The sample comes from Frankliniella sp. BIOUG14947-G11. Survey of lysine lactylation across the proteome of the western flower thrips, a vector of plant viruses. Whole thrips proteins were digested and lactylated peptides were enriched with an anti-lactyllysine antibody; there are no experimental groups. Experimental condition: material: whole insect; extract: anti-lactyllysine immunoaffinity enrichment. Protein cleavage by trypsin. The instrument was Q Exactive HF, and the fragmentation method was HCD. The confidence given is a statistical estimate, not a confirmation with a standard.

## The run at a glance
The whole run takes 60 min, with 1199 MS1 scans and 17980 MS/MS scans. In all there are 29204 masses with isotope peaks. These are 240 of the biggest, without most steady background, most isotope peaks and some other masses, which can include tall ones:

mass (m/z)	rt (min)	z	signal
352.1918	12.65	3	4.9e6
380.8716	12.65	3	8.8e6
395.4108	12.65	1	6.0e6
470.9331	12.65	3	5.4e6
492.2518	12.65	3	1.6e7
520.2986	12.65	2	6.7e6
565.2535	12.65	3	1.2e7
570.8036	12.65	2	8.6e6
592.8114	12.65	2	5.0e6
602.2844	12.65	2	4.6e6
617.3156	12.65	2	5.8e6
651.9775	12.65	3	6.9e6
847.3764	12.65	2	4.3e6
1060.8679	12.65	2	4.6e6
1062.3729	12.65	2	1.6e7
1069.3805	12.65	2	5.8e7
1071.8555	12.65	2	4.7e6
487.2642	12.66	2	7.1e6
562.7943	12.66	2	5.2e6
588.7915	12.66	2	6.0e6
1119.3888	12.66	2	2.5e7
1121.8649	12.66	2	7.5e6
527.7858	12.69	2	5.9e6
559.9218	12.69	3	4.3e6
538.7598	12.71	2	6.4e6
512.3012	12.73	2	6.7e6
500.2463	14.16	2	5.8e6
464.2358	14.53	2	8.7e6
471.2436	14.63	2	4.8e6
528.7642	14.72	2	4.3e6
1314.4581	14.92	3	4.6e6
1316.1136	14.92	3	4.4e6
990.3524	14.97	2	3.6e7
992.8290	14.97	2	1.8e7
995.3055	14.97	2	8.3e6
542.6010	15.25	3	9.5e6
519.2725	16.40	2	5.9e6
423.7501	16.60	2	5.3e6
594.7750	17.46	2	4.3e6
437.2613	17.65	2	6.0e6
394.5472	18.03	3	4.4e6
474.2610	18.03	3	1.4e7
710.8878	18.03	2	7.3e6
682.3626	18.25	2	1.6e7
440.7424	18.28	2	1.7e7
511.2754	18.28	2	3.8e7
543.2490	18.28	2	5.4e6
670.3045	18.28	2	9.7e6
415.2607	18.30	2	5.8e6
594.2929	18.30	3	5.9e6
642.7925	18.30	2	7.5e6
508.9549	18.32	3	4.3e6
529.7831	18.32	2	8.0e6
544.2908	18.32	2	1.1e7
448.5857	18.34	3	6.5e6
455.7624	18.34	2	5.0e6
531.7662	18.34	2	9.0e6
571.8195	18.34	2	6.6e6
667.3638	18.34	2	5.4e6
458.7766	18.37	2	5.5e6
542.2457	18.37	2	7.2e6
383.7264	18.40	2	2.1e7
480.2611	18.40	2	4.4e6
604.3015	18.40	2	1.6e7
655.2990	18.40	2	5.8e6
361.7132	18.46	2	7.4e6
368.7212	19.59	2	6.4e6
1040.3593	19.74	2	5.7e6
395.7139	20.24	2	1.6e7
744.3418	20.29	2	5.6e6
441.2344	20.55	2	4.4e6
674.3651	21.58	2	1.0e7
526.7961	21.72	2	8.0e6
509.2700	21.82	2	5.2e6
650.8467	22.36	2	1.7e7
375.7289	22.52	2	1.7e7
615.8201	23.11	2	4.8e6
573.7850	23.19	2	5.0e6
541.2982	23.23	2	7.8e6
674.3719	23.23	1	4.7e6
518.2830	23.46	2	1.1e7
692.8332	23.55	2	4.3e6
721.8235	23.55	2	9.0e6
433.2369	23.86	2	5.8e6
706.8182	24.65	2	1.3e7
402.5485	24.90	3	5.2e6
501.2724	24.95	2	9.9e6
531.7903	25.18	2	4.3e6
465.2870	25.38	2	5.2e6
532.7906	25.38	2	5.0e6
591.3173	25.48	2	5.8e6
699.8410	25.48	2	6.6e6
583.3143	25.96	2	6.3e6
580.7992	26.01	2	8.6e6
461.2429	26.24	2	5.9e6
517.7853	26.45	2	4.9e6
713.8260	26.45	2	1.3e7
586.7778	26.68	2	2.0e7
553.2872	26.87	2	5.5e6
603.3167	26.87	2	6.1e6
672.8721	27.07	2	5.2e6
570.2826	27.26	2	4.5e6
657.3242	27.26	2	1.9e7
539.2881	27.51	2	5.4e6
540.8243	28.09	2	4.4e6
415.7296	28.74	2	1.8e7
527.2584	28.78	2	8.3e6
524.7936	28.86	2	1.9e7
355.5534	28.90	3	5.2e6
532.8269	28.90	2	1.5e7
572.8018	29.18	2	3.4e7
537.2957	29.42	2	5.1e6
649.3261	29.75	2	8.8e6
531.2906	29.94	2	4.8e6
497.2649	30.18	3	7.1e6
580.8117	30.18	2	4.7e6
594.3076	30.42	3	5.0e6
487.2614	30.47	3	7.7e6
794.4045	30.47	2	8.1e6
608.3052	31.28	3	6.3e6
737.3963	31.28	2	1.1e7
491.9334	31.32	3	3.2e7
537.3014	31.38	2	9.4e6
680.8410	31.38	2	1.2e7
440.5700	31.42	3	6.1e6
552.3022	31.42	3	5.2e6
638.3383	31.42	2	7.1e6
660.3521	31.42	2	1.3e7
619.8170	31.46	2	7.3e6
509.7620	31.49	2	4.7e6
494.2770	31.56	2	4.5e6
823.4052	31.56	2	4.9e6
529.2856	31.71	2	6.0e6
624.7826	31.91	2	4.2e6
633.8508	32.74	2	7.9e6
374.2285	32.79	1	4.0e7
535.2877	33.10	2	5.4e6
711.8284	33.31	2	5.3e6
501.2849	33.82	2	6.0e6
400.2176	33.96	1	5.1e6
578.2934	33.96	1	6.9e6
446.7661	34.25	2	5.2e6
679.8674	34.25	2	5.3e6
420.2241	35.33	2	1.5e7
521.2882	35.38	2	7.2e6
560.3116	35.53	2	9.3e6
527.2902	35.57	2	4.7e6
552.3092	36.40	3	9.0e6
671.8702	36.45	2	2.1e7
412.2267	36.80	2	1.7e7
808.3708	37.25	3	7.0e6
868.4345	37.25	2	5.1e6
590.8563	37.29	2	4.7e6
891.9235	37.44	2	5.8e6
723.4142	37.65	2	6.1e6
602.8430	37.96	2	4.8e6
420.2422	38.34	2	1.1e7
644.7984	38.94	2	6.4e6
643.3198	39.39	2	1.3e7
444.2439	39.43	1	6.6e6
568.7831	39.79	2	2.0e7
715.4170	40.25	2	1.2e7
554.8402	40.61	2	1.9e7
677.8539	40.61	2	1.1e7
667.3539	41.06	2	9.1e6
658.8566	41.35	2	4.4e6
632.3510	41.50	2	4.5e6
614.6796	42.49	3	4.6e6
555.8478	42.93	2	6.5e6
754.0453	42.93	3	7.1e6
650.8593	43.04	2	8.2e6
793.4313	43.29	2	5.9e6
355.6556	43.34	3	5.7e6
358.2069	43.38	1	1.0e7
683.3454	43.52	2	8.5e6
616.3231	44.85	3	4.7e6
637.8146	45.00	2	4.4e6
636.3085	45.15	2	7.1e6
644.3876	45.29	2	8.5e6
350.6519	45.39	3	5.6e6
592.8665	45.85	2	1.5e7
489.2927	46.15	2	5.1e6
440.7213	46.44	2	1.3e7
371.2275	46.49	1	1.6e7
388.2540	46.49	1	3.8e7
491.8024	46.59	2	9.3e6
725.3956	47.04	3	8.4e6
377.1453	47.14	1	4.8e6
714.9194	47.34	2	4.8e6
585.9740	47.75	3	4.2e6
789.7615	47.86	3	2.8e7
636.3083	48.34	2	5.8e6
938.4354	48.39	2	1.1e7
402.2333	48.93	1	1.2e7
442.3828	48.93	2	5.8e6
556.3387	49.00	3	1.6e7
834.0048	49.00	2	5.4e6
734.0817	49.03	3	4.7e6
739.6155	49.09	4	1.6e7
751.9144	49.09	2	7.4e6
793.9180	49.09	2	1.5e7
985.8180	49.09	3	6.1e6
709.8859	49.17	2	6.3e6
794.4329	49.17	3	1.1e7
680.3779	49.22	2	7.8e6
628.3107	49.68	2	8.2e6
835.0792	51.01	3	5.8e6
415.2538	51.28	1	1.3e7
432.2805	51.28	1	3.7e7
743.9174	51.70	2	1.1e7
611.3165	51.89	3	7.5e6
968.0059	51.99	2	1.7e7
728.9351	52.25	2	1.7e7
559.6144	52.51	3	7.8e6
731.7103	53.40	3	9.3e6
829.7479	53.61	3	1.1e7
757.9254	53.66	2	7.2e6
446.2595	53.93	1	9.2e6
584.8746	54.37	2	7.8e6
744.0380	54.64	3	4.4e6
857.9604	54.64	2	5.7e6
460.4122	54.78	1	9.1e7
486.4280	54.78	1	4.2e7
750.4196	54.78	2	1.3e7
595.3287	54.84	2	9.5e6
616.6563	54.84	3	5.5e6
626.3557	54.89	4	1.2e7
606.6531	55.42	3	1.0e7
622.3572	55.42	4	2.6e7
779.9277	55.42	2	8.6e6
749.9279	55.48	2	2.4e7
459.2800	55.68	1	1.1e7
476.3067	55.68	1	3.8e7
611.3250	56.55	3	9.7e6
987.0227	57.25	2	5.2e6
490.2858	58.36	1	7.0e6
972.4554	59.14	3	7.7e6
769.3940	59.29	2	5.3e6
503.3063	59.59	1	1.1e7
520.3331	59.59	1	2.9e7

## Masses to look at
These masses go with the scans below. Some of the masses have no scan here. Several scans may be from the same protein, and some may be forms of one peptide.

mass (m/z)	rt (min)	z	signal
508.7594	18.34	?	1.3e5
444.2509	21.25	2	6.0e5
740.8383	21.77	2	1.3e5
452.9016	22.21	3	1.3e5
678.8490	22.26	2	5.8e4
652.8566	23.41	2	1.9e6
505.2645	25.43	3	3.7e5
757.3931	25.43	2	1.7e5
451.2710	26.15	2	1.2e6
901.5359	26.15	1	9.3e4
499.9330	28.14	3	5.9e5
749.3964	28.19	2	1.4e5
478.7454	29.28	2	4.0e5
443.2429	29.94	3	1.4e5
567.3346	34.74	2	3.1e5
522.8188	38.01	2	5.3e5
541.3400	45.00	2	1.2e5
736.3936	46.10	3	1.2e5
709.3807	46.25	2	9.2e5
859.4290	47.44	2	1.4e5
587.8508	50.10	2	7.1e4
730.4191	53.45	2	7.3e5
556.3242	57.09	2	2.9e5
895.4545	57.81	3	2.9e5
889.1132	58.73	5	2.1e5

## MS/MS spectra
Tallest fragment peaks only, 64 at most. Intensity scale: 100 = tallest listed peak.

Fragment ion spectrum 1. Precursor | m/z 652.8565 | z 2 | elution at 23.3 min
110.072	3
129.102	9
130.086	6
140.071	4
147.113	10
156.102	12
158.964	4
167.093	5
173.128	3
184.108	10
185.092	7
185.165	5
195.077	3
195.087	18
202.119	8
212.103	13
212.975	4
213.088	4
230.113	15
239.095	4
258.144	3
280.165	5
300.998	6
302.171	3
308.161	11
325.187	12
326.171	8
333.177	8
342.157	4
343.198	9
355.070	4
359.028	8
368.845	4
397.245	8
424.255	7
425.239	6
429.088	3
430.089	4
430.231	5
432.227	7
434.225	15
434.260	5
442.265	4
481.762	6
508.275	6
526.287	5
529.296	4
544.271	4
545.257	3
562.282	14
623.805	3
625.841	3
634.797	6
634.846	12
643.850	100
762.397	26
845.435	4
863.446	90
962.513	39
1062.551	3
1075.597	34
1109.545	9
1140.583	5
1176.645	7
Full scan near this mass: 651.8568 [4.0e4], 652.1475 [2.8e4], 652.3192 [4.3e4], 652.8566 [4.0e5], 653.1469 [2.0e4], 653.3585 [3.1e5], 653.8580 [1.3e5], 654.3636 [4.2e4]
Candidate: QTLVTK(lac)QTGEK
Estimated confidence: 0.90
Source protein: Succinate--CoA ligase [ADP-forming] subunit beta, mitochondrial (LOC113205147, A0A6J1SCT2, Frankliniella occidentalis)
Peak annotations:
y(1)-H2O: 129.102
y(1)-NH3: 130.086
y(1): 147.113
a(2): 202.119
b(2)-H2O: 212.103
b(2)-NH3: 213.088
b(2): 230.113
y(2)-H2O: 258.144
int. TK(lac): 302.171
b(3)-H2O: 325.187
b(3)-NH3: 326.171
y(3): 333.177
b(3): 343.198
b(4)-H2O: 424.255
b(4)-NH3: 425.239
int. TK(lac)Q: 430.231
y(7)++: 432.227
y(4): 434.225
b(4): 442.265
y(8)++: 481.762
b(5)-NH3: 526.287
y(9)-H2O++: 529.296
y(5)-H2O: 544.271
y(5)-NH3: 545.257
y(5): 562.282
precursor-H2O++: 643.850
y(6): 762.397
y(7)-H2O: 845.435
y(7): 863.446
y(8): 962.513
y(9): 1075.597
b(10)-H2O: 1140.583
y(10): 1176.645

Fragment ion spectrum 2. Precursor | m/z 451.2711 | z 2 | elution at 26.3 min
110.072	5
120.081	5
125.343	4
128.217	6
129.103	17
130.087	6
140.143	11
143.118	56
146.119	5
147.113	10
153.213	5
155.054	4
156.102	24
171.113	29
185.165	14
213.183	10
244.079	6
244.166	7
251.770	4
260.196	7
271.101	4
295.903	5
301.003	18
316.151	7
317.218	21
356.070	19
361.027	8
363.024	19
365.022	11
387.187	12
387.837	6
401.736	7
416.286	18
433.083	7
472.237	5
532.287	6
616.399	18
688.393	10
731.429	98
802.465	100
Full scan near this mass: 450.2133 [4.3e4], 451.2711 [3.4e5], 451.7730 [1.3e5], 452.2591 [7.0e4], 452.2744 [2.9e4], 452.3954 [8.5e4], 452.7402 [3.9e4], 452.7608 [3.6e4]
Candidate: VADK(lac)VGLK
Estimated confidence: 0.90
Source protein: Succinate--CoA ligase [ADP-forming] subunit beta, mitochondrial (LOC113205147, A0A6J1SCT2, Frankliniella occidentalis)
Peak annotations:
y(1)-H2O: 129.103
y(1)-NH3: 130.087
a(2): 143.118
y(1): 147.113
b(2): 171.113
y(2): 260.196
int. DK(lac): 316.151
y(3): 317.218
int. ADK(lac): 387.187
y(7)++: 401.736
y(4): 416.286
int. DK(lac)VG: 472.237
y(5): 616.399
y(6): 731.429
y(7): 802.465

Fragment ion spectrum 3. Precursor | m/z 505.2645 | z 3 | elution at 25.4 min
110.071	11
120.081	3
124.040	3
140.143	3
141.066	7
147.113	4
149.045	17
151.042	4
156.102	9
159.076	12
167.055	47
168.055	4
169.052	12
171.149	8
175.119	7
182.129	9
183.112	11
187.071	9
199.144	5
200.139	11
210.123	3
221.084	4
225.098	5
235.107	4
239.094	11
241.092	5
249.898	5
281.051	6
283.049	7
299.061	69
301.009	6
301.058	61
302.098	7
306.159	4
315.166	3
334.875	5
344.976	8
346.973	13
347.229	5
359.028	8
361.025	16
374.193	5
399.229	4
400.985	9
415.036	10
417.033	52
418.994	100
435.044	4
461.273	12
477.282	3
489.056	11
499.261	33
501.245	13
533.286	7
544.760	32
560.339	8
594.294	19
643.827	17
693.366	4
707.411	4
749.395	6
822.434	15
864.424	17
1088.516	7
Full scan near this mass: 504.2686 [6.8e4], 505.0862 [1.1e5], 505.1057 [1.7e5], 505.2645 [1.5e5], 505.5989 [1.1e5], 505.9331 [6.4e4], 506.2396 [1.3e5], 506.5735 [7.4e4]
Candidate: QVVVSHDK(lac)NLM(ox)R
Estimated confidence: 0.85
Source protein: Lysophospholipase D GDPD1-like (LOC113215327, A0A6J1TIS1, Frankliniella occidentalis)
Peak annotations:
imm H: 110.071
y(1): 175.119
a(2): 200.139
b(2)-H2O: 210.123
b(7)-H2O++: 374.193
precursor-H2O+++: 499.261
y(7)++: 501.245
y(8)++: 544.760
y(9)++: 594.294
y(10)++: 643.827
y(11)++: 693.366
y(5): 749.395
y(6): 864.424
y(8): 1088.516

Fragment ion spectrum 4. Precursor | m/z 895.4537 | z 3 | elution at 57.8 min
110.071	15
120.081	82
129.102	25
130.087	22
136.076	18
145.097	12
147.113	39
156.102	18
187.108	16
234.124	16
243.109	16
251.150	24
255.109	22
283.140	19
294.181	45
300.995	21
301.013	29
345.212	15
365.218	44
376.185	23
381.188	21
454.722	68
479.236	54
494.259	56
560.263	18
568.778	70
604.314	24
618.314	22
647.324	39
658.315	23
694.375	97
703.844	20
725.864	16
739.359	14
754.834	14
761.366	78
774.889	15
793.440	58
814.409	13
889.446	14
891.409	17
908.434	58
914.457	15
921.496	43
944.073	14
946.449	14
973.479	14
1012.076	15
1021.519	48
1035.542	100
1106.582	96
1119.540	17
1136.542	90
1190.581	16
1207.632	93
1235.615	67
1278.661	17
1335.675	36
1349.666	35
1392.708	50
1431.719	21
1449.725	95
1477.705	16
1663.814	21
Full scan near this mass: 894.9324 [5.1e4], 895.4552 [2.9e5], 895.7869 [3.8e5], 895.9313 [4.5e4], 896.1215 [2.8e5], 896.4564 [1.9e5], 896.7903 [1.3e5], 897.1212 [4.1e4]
Candidate: LHGGNPANFLDVGGGATANQVK(lac)EAFK
Estimated confidence: 0.90
Source protein: Succinate--CoA ligase [ADP-forming] subunit beta, mitochondrial (LOC113205147, A0A6J1SCT2, Frankliniella occidentalis)
Peak annotations:
imm H: 110.071
imm F: 120.081
y(1)-H2O: 129.102
y(1)-NH3: 130.087
y(1): 147.113
int. NQ: 243.109
b(2): 251.150
int. NPA: 283.140
y(2): 294.181
y(3): 365.218
int. FLD: 376.185
b(8)++: 381.188
b(9)++: 454.722
b(5): 479.236
y(4): 494.259
b(11)-NH3++: 560.263
b(11)++: 568.778
y(10)++: 604.314
b(12)++: 618.314
b(7): 647.324
int. PANFLD: 658.315
y(5): 694.375
b(15)++: 703.844
b(16)++: 739.359
b(8): 761.366
y(15)++: 774.889
y(6): 793.440
precursor-H2O+++: 889.446
b(9)-NH3: 891.409
b(9): 908.434
y(7): 921.496
b(20)++: 946.449
b(10): 1021.519
y(8): 1035.542
y(9): 1106.582
b(11): 1136.542
y(10): 1207.632
b(12): 1235.615
y(11): 1278.661
y(12): 1335.675
b(14): 1349.666
y(13): 1392.708
y(14)-H2O: 1431.719
y(14): 1449.725
b(16): 1477.705
y(16): 1663.814

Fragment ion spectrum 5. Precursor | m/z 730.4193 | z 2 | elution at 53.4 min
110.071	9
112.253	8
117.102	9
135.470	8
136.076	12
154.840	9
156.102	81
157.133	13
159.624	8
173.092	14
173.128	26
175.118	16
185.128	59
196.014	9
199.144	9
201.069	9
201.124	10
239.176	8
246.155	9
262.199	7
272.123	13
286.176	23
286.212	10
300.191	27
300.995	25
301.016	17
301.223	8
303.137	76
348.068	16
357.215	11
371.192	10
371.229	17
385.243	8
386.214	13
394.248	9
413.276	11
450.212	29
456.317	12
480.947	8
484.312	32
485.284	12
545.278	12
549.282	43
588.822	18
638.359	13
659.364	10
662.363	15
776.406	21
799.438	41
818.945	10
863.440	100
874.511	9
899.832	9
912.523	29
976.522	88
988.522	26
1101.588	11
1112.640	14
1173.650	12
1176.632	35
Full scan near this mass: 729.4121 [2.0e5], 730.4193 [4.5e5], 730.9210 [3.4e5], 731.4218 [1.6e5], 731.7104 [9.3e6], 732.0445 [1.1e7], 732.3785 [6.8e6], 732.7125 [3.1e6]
Candidate: LAVK(lac)LSNIVGM(ox)AR
Estimated confidence: 0.90
Source protein: Succinate--CoA ligase [ADP-forming] subunit beta, mitochondrial (LOC113205147, A0A6J1SCT2, Frankliniella occidentalis)
Peak annotations:
a(2): 157.133
y(1): 175.118
b(2): 185.128
y(2): 246.155
int. AVK(lac): 371.229
y(4)-CH4SO: 386.214
int. VK(lac)L: 413.276
y(4): 450.212
a(4): 456.317
b(4): 484.312
y(5)-CH4SO: 485.284
y(5): 549.282
y(10)++: 588.822
y(11)++: 638.359
y(6): 662.363
y(7): 776.406
y(8)-CH4SO: 799.438
y(8): 863.440
y(9)-CH4SO: 912.523
y(9): 976.522
y(10)-CH4SO: 1112.640
y(10): 1176.632

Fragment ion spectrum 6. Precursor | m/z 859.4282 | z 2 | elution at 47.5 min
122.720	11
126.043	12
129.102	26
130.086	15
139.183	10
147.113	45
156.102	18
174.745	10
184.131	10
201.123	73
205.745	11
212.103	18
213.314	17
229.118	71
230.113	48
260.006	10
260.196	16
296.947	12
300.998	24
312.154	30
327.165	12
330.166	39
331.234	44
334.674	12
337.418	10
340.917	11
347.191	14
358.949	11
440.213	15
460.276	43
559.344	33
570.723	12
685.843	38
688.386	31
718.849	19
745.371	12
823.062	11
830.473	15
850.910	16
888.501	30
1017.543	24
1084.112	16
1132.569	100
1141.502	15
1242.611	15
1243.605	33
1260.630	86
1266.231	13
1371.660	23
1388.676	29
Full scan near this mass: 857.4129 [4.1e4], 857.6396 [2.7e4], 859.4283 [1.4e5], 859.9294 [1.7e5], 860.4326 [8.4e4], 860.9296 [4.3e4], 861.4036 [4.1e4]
Candidate: DLTQQDEK(lac)EVEALK
Estimated confidence: 0.90
Source protein: Succinate--CoA ligase [ADP-forming] subunit beta, mitochondrial (LOC113205147, A0A6J1SCT2, Frankliniella occidentalis)
Peak annotations:
y(1)-H2O: 129.102
y(1)-NH3: 130.086
y(1): 147.113
a(2): 201.123
int. TQ-H2O: 212.103
b(2): 229.118
int. TQ: 230.113
y(2): 260.196
b(3)-H2O: 312.154
b(3): 330.166
y(3): 331.234
b(4)-H2O: 440.213
y(4): 460.276
y(5): 559.344
y(11)-H2O++: 685.843
y(6): 688.386
y(12)++: 745.371
precursor-NH3++: 850.910
y(7): 888.501
y(8): 1017.543
y(9): 1132.569
b(9)-H2O: 1141.502
y(10)-H2O: 1242.611
y(10)-NH3: 1243.605
y(10): 1260.630
y(11)-NH3: 1371.660
y(11): 1388.676

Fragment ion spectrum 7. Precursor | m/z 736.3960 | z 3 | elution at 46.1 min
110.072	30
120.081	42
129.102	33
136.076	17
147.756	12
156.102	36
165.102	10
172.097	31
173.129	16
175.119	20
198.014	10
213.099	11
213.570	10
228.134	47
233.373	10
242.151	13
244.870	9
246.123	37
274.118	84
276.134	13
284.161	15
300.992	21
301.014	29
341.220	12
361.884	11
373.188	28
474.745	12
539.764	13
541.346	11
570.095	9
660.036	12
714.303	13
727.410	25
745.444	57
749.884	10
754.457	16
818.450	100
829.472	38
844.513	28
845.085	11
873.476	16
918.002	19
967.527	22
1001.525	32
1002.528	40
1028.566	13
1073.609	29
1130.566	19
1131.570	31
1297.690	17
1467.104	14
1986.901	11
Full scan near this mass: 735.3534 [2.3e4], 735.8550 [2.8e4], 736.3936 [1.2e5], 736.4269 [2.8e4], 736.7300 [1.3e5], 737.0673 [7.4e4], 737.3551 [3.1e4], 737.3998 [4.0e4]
Candidate: SWVAQPAAVSHGYVAAAAPVVR
Estimated confidence: 0.90
Source protein: Uncharacterized protein LOC113217433 (LOC113217433, A0A6J1TK41, Frankliniella occidentalis)
Peak annotations:
imm H: 110.072
imm Y: 136.076
y(1): 175.119
int. AAV: 242.151
a(2): 246.123
b(2): 274.118
b(3): 373.188
y(5): 541.346
y(8): 754.457
y(17)++: 818.450
y(18)-H2O++: 873.476
y(19)++: 918.002
y(20)++: 967.527
y(11): 1073.609
y(13): 1297.690

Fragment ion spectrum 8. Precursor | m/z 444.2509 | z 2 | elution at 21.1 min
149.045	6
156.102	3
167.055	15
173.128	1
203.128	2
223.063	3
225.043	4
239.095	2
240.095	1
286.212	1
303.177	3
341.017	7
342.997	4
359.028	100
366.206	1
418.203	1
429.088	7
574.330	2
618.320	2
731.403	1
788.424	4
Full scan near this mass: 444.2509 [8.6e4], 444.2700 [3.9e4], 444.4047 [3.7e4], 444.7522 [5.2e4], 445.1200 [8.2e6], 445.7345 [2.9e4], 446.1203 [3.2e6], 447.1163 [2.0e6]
Candidate: VGLK(lac)DQR
Estimated confidence: 0.40
Source protein: Succinate--CoA ligase [ADP-forming] subunit beta, mitochondrial (LOC113205147, A0A6J1SCT2, Frankliniella occidentalis), if the peptide is right
Peak annotations:
y(2): 303.177
y(5)++: 366.206
y(3): 418.203
y(4): 618.320
y(5): 731.403
y(6): 788.424

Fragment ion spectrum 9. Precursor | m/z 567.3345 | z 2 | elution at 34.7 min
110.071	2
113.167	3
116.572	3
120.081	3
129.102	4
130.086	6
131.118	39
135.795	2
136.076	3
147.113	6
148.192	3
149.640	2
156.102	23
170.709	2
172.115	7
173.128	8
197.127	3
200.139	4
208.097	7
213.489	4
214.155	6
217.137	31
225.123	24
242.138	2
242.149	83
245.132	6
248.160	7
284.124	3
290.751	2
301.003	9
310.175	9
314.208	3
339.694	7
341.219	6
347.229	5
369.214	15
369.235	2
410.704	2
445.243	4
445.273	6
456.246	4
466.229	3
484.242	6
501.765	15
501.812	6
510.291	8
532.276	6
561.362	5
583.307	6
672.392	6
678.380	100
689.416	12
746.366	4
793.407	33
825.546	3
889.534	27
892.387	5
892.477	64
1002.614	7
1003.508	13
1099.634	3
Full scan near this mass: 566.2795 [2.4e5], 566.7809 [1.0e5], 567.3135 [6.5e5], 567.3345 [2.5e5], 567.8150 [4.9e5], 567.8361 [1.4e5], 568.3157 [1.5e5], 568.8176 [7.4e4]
Candidate: MLK(lac)QTLVTK
Estimated confidence: 0.90
Source protein: Succinate--CoA ligase [ADP-forming] subunit beta, mitochondrial (LOC113205147, A0A6J1SCT2, Frankliniella occidentalis)
Peak annotations:
y(1)-H2O: 129.102
y(1)-NH3: 130.086
y(1): 147.113
a(2): 217.137
b(2): 245.132
y(2): 248.160
y(3): 347.229
b(3): 445.243
y(7)++: 445.273
y(8)++: 501.812
y(5): 561.362
y(6)-NH3: 672.392
y(6): 689.416
y(7): 889.534
y(8): 1002.614

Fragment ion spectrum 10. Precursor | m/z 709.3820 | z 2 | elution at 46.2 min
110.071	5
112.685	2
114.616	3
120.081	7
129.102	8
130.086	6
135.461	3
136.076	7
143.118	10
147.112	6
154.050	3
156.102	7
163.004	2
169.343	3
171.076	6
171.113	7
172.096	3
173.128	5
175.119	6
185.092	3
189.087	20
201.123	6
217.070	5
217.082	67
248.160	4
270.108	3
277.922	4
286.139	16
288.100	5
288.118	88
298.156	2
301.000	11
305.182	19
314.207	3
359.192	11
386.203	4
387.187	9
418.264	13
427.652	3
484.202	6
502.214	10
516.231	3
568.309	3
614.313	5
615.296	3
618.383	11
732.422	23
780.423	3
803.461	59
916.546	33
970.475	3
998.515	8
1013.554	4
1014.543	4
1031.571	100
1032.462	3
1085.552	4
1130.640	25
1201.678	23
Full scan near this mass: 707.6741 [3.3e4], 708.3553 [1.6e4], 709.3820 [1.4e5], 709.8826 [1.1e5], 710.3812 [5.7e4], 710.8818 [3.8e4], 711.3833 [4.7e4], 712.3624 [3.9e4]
Candidate: SEAVDIANK(lac)LGTK
Estimated confidence: 0.90
Source protein: Succinate--CoA ligase [ADP-forming] subunit beta, mitochondrial (LOC113205147, A0A6J1SCT2, Frankliniella occidentalis)
Peak annotations:
y(1)-H2O: 129.102
y(1)-NH3: 130.086
int. AV-CO: 143.118
y(1): 147.112
int. AV: 171.113
a(2): 189.087
b(2): 217.082
y(2): 248.160
b(3)-H2O: 270.108
int. AVD: 286.139
b(3): 288.118
y(3): 305.182
int. K(lac)L: 314.207
a(4): 359.192
int. ANK(lac): 386.203
b(4): 387.187
y(4): 418.264
b(5)-H2O: 484.202
b(5): 502.214
b(6): 615.296
y(5): 618.383
y(6): 732.422
y(7): 803.461
y(8): 916.546
y(9)-H2O: 1013.554
y(9)-NH3: 1014.543
y(9): 1031.571
y(10): 1130.640
y(11): 1201.678

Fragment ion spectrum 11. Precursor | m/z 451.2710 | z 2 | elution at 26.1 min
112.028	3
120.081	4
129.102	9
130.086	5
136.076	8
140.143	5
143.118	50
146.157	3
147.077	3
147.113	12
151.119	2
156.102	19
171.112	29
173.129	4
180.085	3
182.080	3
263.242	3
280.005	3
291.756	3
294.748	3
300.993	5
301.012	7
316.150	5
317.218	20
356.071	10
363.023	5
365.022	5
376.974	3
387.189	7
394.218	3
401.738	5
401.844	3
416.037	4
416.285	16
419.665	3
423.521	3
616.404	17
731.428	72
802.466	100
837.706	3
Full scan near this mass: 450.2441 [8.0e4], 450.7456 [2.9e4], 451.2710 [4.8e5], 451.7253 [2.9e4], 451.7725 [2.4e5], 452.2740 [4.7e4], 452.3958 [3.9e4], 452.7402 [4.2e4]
The same precursor as scan 2 and at about the same time. Recurring here: scan 2's b(2), y(1), y(3), y(4), y(5), y(6), y(7) and y(7)++.
Candidate: VADK(lac)VGLK
Estimated confidence: 0.90
Source protein: Succinate--CoA ligase [ADP-forming] subunit beta, mitochondrial (LOC113205147, A0A6J1SCT2, Frankliniella occidentalis)
Peak annotations:
y(1)-H2O: 129.102
y(1)-NH3: 130.086
a(2): 143.118
y(1): 147.113
b(2): 171.112
int. DK(lac): 316.150
y(3): 317.218
int. ADK(lac): 387.189
y(7)++: 401.738
y(4): 416.285
y(5): 616.404
y(6): 731.428
y(7): 802.466

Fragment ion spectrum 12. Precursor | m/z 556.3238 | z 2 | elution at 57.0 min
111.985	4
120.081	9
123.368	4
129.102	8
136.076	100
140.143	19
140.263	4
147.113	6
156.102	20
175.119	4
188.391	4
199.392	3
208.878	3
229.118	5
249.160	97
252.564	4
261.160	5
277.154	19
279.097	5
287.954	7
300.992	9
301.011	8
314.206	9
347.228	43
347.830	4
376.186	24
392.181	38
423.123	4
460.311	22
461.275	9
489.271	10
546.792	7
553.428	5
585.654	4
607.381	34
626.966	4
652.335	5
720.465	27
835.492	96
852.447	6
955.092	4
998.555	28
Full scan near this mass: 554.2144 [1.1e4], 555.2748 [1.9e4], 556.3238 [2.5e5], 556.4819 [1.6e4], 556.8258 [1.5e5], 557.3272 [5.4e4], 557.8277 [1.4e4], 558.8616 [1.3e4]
Candidate: LYDLFLK(lac)K
Estimated confidence: 0.90
Source protein: Succinate--CoA ligase [ADP-forming] subunit beta, mitochondrial (LOC113205147, A0A6J1SCT2, Frankliniella occidentalis)
Peak annotations:
imm F: 120.081
y(1)-H2O: 129.102
imm Y: 136.076
y(1): 147.113
int. DL: 229.118
a(2): 249.160
int. LF: 261.160
b(2): 277.154
int. YD: 279.097
int. LK(lac): 314.206
y(2): 347.228
int. DLF: 376.186
b(3): 392.181
y(3): 460.311
int. FLK(lac): 461.275
int. DLFL: 489.271
y(4): 607.381
b(5): 652.335
y(5): 720.465
y(6): 835.492
y(7): 998.555

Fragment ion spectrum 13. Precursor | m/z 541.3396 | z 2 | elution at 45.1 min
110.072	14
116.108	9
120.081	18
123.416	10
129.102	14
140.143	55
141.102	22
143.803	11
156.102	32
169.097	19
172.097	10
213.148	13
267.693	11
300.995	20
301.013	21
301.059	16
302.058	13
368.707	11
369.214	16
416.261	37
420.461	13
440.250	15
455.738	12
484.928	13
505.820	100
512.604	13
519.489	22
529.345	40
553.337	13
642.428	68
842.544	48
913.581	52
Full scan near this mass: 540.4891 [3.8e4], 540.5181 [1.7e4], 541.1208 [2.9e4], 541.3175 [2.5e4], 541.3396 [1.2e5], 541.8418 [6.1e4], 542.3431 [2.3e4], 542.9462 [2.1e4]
Candidate: APAK(lac)LIALGR
Estimated confidence: 0.90
Source protein: Cytochrome b5-related protein (LOC113206229, A0A9C6X104, Frankliniella occidentalis)
Peak annotations:
a(2): 141.102
b(2): 169.097
int. PAK(lac): 369.214
y(4): 416.261
b(4): 440.250
y(9)++: 505.820
y(5): 529.345
b(5): 553.337
y(6): 642.428
y(7): 842.544
y(8): 913.581

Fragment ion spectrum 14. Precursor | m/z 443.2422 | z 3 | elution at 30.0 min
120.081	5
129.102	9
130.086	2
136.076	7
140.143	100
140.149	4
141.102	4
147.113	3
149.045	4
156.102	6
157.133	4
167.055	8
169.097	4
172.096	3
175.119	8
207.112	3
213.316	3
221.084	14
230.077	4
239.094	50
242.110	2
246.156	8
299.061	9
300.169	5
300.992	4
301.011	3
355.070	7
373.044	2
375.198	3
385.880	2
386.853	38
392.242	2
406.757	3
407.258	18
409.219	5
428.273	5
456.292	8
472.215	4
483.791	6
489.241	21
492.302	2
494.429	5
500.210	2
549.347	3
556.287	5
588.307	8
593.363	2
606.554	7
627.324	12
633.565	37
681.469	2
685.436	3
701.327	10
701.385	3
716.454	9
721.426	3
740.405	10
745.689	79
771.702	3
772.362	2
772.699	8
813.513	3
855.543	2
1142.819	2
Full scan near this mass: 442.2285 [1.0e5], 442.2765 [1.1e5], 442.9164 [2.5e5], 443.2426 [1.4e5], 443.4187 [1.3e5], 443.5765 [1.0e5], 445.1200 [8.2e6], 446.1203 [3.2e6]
Candidate: AK(lac)HFALVNEAR
Estimated confidence: 0.35
Source protein: Uncharacterized protein LOC113217433 (LOC113217433, A0A6J1TK41, Frankliniella occidentalis), if the peptide is right
Peak annotations:
imm F: 120.081
y(1): 175.119
y(2): 246.156
y(3): 375.198
b(3): 409.219
y(4)-NH3: 472.215
y(4): 489.241
b(4): 556.287
y(5): 588.307
b(5): 627.324
b(6): 740.405

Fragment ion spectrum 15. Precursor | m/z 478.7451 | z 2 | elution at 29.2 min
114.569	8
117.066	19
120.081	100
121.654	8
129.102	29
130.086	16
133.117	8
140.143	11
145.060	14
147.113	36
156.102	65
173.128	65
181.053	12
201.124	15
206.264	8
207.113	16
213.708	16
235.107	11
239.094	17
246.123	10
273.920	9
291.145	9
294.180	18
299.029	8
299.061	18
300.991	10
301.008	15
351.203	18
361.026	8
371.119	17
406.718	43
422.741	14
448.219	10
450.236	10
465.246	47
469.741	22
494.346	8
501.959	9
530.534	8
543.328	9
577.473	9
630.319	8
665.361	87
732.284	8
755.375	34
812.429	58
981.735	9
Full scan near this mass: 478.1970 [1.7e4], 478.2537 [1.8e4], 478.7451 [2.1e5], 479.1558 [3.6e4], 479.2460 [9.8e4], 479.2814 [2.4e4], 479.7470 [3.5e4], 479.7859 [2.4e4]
Candidate: GSFK(lac)NGFK
Estimated confidence: 0.90
Source protein: Succinate--CoA ligase [ADP-forming] subunit beta, mitochondrial (LOC113205147, A0A6J1SCT2, Frankliniella occidentalis)
Peak annotations:
a(2): 117.066
imm F: 120.081
y(1)-H2O: 129.102
y(1)-NH3: 130.086
b(2): 145.060
y(1): 147.113
int. SF-CO: 207.113
int. SF: 235.107
y(2): 294.180
y(3): 351.203
y(6)++: 406.718
y(4)-NH3: 448.219
y(7)++: 450.236
y(4): 465.246
precursor-H2O++: 469.741
y(5): 665.361
y(6): 812.429

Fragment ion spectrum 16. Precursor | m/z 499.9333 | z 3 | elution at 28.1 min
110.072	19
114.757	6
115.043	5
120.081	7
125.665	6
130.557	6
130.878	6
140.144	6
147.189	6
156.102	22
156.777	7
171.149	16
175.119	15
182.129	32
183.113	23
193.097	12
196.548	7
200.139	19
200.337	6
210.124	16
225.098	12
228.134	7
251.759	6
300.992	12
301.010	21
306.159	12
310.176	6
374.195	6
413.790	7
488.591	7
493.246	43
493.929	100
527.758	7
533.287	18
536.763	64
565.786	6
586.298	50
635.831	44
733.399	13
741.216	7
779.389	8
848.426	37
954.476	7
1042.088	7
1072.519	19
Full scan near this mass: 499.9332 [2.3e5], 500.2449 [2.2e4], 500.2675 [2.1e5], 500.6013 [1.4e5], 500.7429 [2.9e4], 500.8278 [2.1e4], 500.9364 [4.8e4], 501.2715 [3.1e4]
Against scan 3, the neutral mass is about 15.99 Da lighter. Shared peaks include scan 3's y(1). Moved by the same mass, divided by the ion's charge: scan 3's y(5) to 733.399, y(6) to 848.426, y(7)++ to 493.246, y(8) to 1072.519, y(8)++ to 536.763.
Candidate: QVVVSHDK(lac)NLMR
Estimated confidence: 0.90
Source protein: Lysophospholipase D GDPD1-like (LOC113215327, A0A6J1TIS1, Frankliniella occidentalis)
Peak annotations:
imm H: 110.072
y(1): 175.119
a(2): 200.139
y(3)++: 210.124
int. SH: 225.098
b(2): 228.134
y(2): 306.159
b(3)-NH3: 310.176
b(7)-H2O++: 374.195
y(7)++: 493.246
precursor-H2O+++: 493.929
y(8)-H2O++: 527.758
y(4): 533.287
y(8)++: 536.763
y(9)++: 586.298
y(10)++: 635.831
y(5): 733.399
y(6): 848.426
y(8): 1072.519

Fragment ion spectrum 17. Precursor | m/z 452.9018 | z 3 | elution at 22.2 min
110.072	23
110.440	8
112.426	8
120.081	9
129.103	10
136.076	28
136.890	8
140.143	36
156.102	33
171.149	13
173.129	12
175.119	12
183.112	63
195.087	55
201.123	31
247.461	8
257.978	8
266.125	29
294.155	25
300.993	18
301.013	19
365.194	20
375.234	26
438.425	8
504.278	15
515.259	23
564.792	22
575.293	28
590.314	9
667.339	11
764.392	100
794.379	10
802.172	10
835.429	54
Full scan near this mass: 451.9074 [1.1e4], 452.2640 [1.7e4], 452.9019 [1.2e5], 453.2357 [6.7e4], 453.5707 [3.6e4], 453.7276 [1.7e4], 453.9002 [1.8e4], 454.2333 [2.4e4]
Candidate: EVVGHAPYEK(lac)R
Estimated confidence: 0.90
Source protein: 60S ribosomal protein L36 (LOC113218282, A0A6J1TS79, Frankliniella occidentalis)
Peak annotations:
imm H: 110.072
imm Y: 136.076
y(1): 175.119
int. GH: 195.087
a(2): 201.123
int. GHA: 266.125
int. VGH: 294.155
int. VGHA: 365.194
y(2): 375.234
y(3): 504.278
y(8)++: 515.259
y(9)++: 564.792
b(6)-H2O: 575.293
y(4): 667.339
y(5): 764.392
y(6): 835.429

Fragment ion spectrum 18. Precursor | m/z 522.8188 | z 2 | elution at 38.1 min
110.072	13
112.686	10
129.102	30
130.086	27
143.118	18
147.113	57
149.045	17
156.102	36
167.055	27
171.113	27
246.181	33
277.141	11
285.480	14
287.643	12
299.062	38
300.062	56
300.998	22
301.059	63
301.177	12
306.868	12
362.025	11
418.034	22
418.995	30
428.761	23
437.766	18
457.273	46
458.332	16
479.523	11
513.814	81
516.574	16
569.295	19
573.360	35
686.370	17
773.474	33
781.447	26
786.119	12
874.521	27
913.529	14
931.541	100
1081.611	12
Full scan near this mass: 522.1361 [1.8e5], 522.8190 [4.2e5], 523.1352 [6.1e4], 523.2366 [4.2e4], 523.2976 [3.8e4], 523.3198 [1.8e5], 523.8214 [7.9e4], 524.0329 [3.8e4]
Candidate: LGTK(lac)DLVVK
Estimated confidence: 0.90
Source protein: Succinate--CoA ligase [ADP-forming] subunit beta, mitochondrial (LOC113205147, A0A6J1SCT2, Frankliniella occidentalis)
Peak annotations:
y(1)-H2O: 129.102
y(1)-NH3: 130.086
a(2): 143.118
y(1): 147.113
b(2): 171.113
y(2): 246.181
y(7)-H2O++: 428.761
y(7)++: 437.766
y(8)-H2O++: 457.273
y(4): 458.332
precursor-H2O++: 513.814
b(5)-H2O: 569.295
y(5): 573.360
y(6): 773.474
b(7)-H2O: 781.447
y(7): 874.521
y(8)-H2O: 913.529
y(8): 931.541

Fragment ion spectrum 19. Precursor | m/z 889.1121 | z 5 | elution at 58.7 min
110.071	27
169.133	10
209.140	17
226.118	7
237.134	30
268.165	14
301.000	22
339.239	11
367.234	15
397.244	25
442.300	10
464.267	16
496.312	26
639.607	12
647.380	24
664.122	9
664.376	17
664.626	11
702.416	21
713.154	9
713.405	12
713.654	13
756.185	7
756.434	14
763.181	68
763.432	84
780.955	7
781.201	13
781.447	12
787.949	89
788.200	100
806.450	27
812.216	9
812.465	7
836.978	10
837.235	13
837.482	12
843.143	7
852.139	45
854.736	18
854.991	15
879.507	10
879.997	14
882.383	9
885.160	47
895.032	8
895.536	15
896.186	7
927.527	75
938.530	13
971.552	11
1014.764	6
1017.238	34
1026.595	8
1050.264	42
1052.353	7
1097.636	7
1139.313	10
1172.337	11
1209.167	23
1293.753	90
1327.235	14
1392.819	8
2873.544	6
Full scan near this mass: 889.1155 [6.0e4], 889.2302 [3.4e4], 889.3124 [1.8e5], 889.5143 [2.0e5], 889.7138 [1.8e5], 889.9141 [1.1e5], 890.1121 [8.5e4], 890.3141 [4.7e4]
Candidate: HVQVPVDRPVAVPVDRPVPYPVHVPVK(lac)VPVAVPQPYPVVK
Estimated confidence: 0.35
Source protein: Tetra-peptide repeat homeobox protein 1-like isoform X1 (LOC113218194, A0A6J1TRT8, Frankliniella occidentalis), if the peptide is right
Peak annotations:
imm H: 110.071
a(2): 209.140
int. PQ: 226.118
b(2): 237.134
int. PVA: 268.165
int. PVAV: 367.234
int. PVK(lac): 397.244
y(4): 442.300
int. VPVK(lac): 496.312
y(12)++: 647.380
int. PVDRPV: 664.376
y(6): 702.416
b(22)+++: 806.450
b(23)+++: 852.139
b(24)+++: 885.160
y(16)++: 895.032
y(16)++ 13C: 895.536
y(8): 927.527
b(27)+++: 1017.238
y(9): 1026.595
b(28)+++: 1050.264
y(10): 1097.636
b(31)+++: 1139.313
b(32)+++: 1172.337
b(22)++: 1209.167
y(12): 1293.753
b(24)++: 1327.235
y(13): 1392.819

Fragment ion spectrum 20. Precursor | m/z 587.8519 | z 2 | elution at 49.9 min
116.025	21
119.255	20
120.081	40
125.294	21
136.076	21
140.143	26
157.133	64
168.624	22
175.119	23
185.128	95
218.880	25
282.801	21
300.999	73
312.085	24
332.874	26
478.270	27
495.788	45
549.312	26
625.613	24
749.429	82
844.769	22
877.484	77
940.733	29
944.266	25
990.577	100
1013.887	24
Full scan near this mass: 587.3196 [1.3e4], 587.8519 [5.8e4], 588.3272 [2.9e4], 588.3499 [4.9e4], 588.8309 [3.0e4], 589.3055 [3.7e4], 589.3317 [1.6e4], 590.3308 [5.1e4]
Candidate: ALLQK(lac)NFLR
Estimated confidence: 0.90
Source protein: ABC transporter G family member 20-like (LOC127750307, A0A9C6XQJ8, Frankliniella occidentalis)
Peak annotations:
imm F: 120.081
a(2): 157.133
y(1): 175.119
b(2): 185.128
y(7)++: 495.788
y(4): 549.312
y(5): 749.429
y(6): 877.484
y(7): 990.577

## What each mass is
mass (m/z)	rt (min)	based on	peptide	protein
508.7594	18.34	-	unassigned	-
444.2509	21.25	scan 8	VGLK(lac)DQR (only a guess)	Succinate--CoA ligase [ADP-forming] subunit beta, mitochondrial (A0A6J1SCT2), if the peptide is right
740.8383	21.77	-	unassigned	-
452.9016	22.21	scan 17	EVVGHAPYEK(lac)R	60S ribosomal protein L36 (A0A6J1TS79)
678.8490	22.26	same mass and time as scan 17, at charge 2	EVVGHAPYEK(lac)R	60S ribosomal protein L36 (A0A6J1TS79)
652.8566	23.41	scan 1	QTLVTK(lac)QTGEK	Succinate--CoA ligase [ADP-forming] subunit beta, mitochondrial (A0A6J1SCT2)
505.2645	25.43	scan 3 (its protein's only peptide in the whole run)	QVVVSHDK(lac)NLM(ox)R	Lysophospholipase D GDPD1-like (A0A6J1TIS1) (rests on one peptide)
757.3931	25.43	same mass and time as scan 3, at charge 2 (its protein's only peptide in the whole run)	QVVVSHDK(lac)NLM(ox)R	Lysophospholipase D GDPD1-like (A0A6J1TIS1) (rests on one peptide)
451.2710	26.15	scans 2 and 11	VADK(lac)VGLK	Succinate--CoA ligase [ADP-forming] subunit beta, mitochondrial (A0A6J1SCT2)
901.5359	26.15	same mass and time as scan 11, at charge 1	VADK(lac)VGLK	Succinate--CoA ligase [ADP-forming] subunit beta, mitochondrial (A0A6J1SCT2)
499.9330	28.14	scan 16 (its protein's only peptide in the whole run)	QVVVSHDK(lac)NLMR	Lysophospholipase D GDPD1-like (A0A6J1TIS1) (rests on one peptide)
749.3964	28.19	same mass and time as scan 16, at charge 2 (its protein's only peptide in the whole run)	QVVVSHDK(lac)NLMR	Lysophospholipase D GDPD1-like (A0A6J1TIS1) (rests on one peptide)
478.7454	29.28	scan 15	GSFK(lac)NGFK	Succinate--CoA ligase [ADP-forming] subunit beta, mitochondrial (A0A6J1SCT2)
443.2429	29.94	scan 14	AK(lac)HFALVNEAR (only a guess)	Uncharacterized protein LOC113217433 (A0A6J1TK41), if the peptide is right
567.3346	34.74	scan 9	MLK(lac)QTLVTK	Succinate--CoA ligase [ADP-forming] subunit beta, mitochondrial (A0A6J1SCT2)
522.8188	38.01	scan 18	LGTK(lac)DLVVK	Succinate--CoA ligase [ADP-forming] subunit beta, mitochondrial (A0A6J1SCT2)
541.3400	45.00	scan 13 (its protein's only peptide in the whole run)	APAK(lac)LIALGR	Cytochrome b5-related protein (A0A9C6X104) (rests on one peptide)
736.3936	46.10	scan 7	SWVAQPAAVSHGYVAAAAPVVR	Uncharacterized protein LOC113217433 (A0A6J1TK41)
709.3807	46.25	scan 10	SEAVDIANK(lac)LGTK	Succinate--CoA ligase [ADP-forming] subunit beta, mitochondrial (A0A6J1SCT2)
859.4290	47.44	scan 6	DLTQQDEK(lac)EVEALK	Succinate--CoA ligase [ADP-forming] subunit beta, mitochondrial (A0A6J1SCT2)
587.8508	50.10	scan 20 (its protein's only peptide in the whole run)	ALLQK(lac)NFLR	ABC transporter G family member 20-like (A0A9C6XQJ8) (rests on one peptide)
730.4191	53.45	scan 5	LAVK(lac)LSNIVGM(ox)AR	Succinate--CoA ligase [ADP-forming] subunit beta, mitochondrial (A0A6J1SCT2)
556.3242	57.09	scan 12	LYDLFLK(lac)K	Succinate--CoA ligase [ADP-forming] subunit beta, mitochondrial (A0A6J1SCT2)
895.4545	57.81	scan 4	LHGGNPANFLDVGGGATANQVK(lac)EAFK	Succinate--CoA ligase [ADP-forming] subunit beta, mitochondrial (A0A6J1SCT2)
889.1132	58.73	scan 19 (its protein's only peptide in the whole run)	HVQVPVDRPVAVPVDRPVPYPVHVPVK(lac)VPVAVPQPYPVVK (only a guess)	Tetra-peptide repeat homeobox protein 1-like isoform X1 (A0A6J1TRT8), if the peptide is right (rests on one peptide)

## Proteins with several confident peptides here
- Scans 1, 2, 4, 5, 6, 9, 10, 11, 12, 15 and 18: 10 peptides of Succinate--CoA ligase [ADP-forming] subunit beta, mitochondrial (LOC113205147, A0A6J1SCT2, Frankliniella occidentalis). These scans cover residues 68-85, 96-103, 122-135, 209-216, 229-236, 279-292, 323-348 and 425-437 of its 449 residues. Scan 8 may belong here too.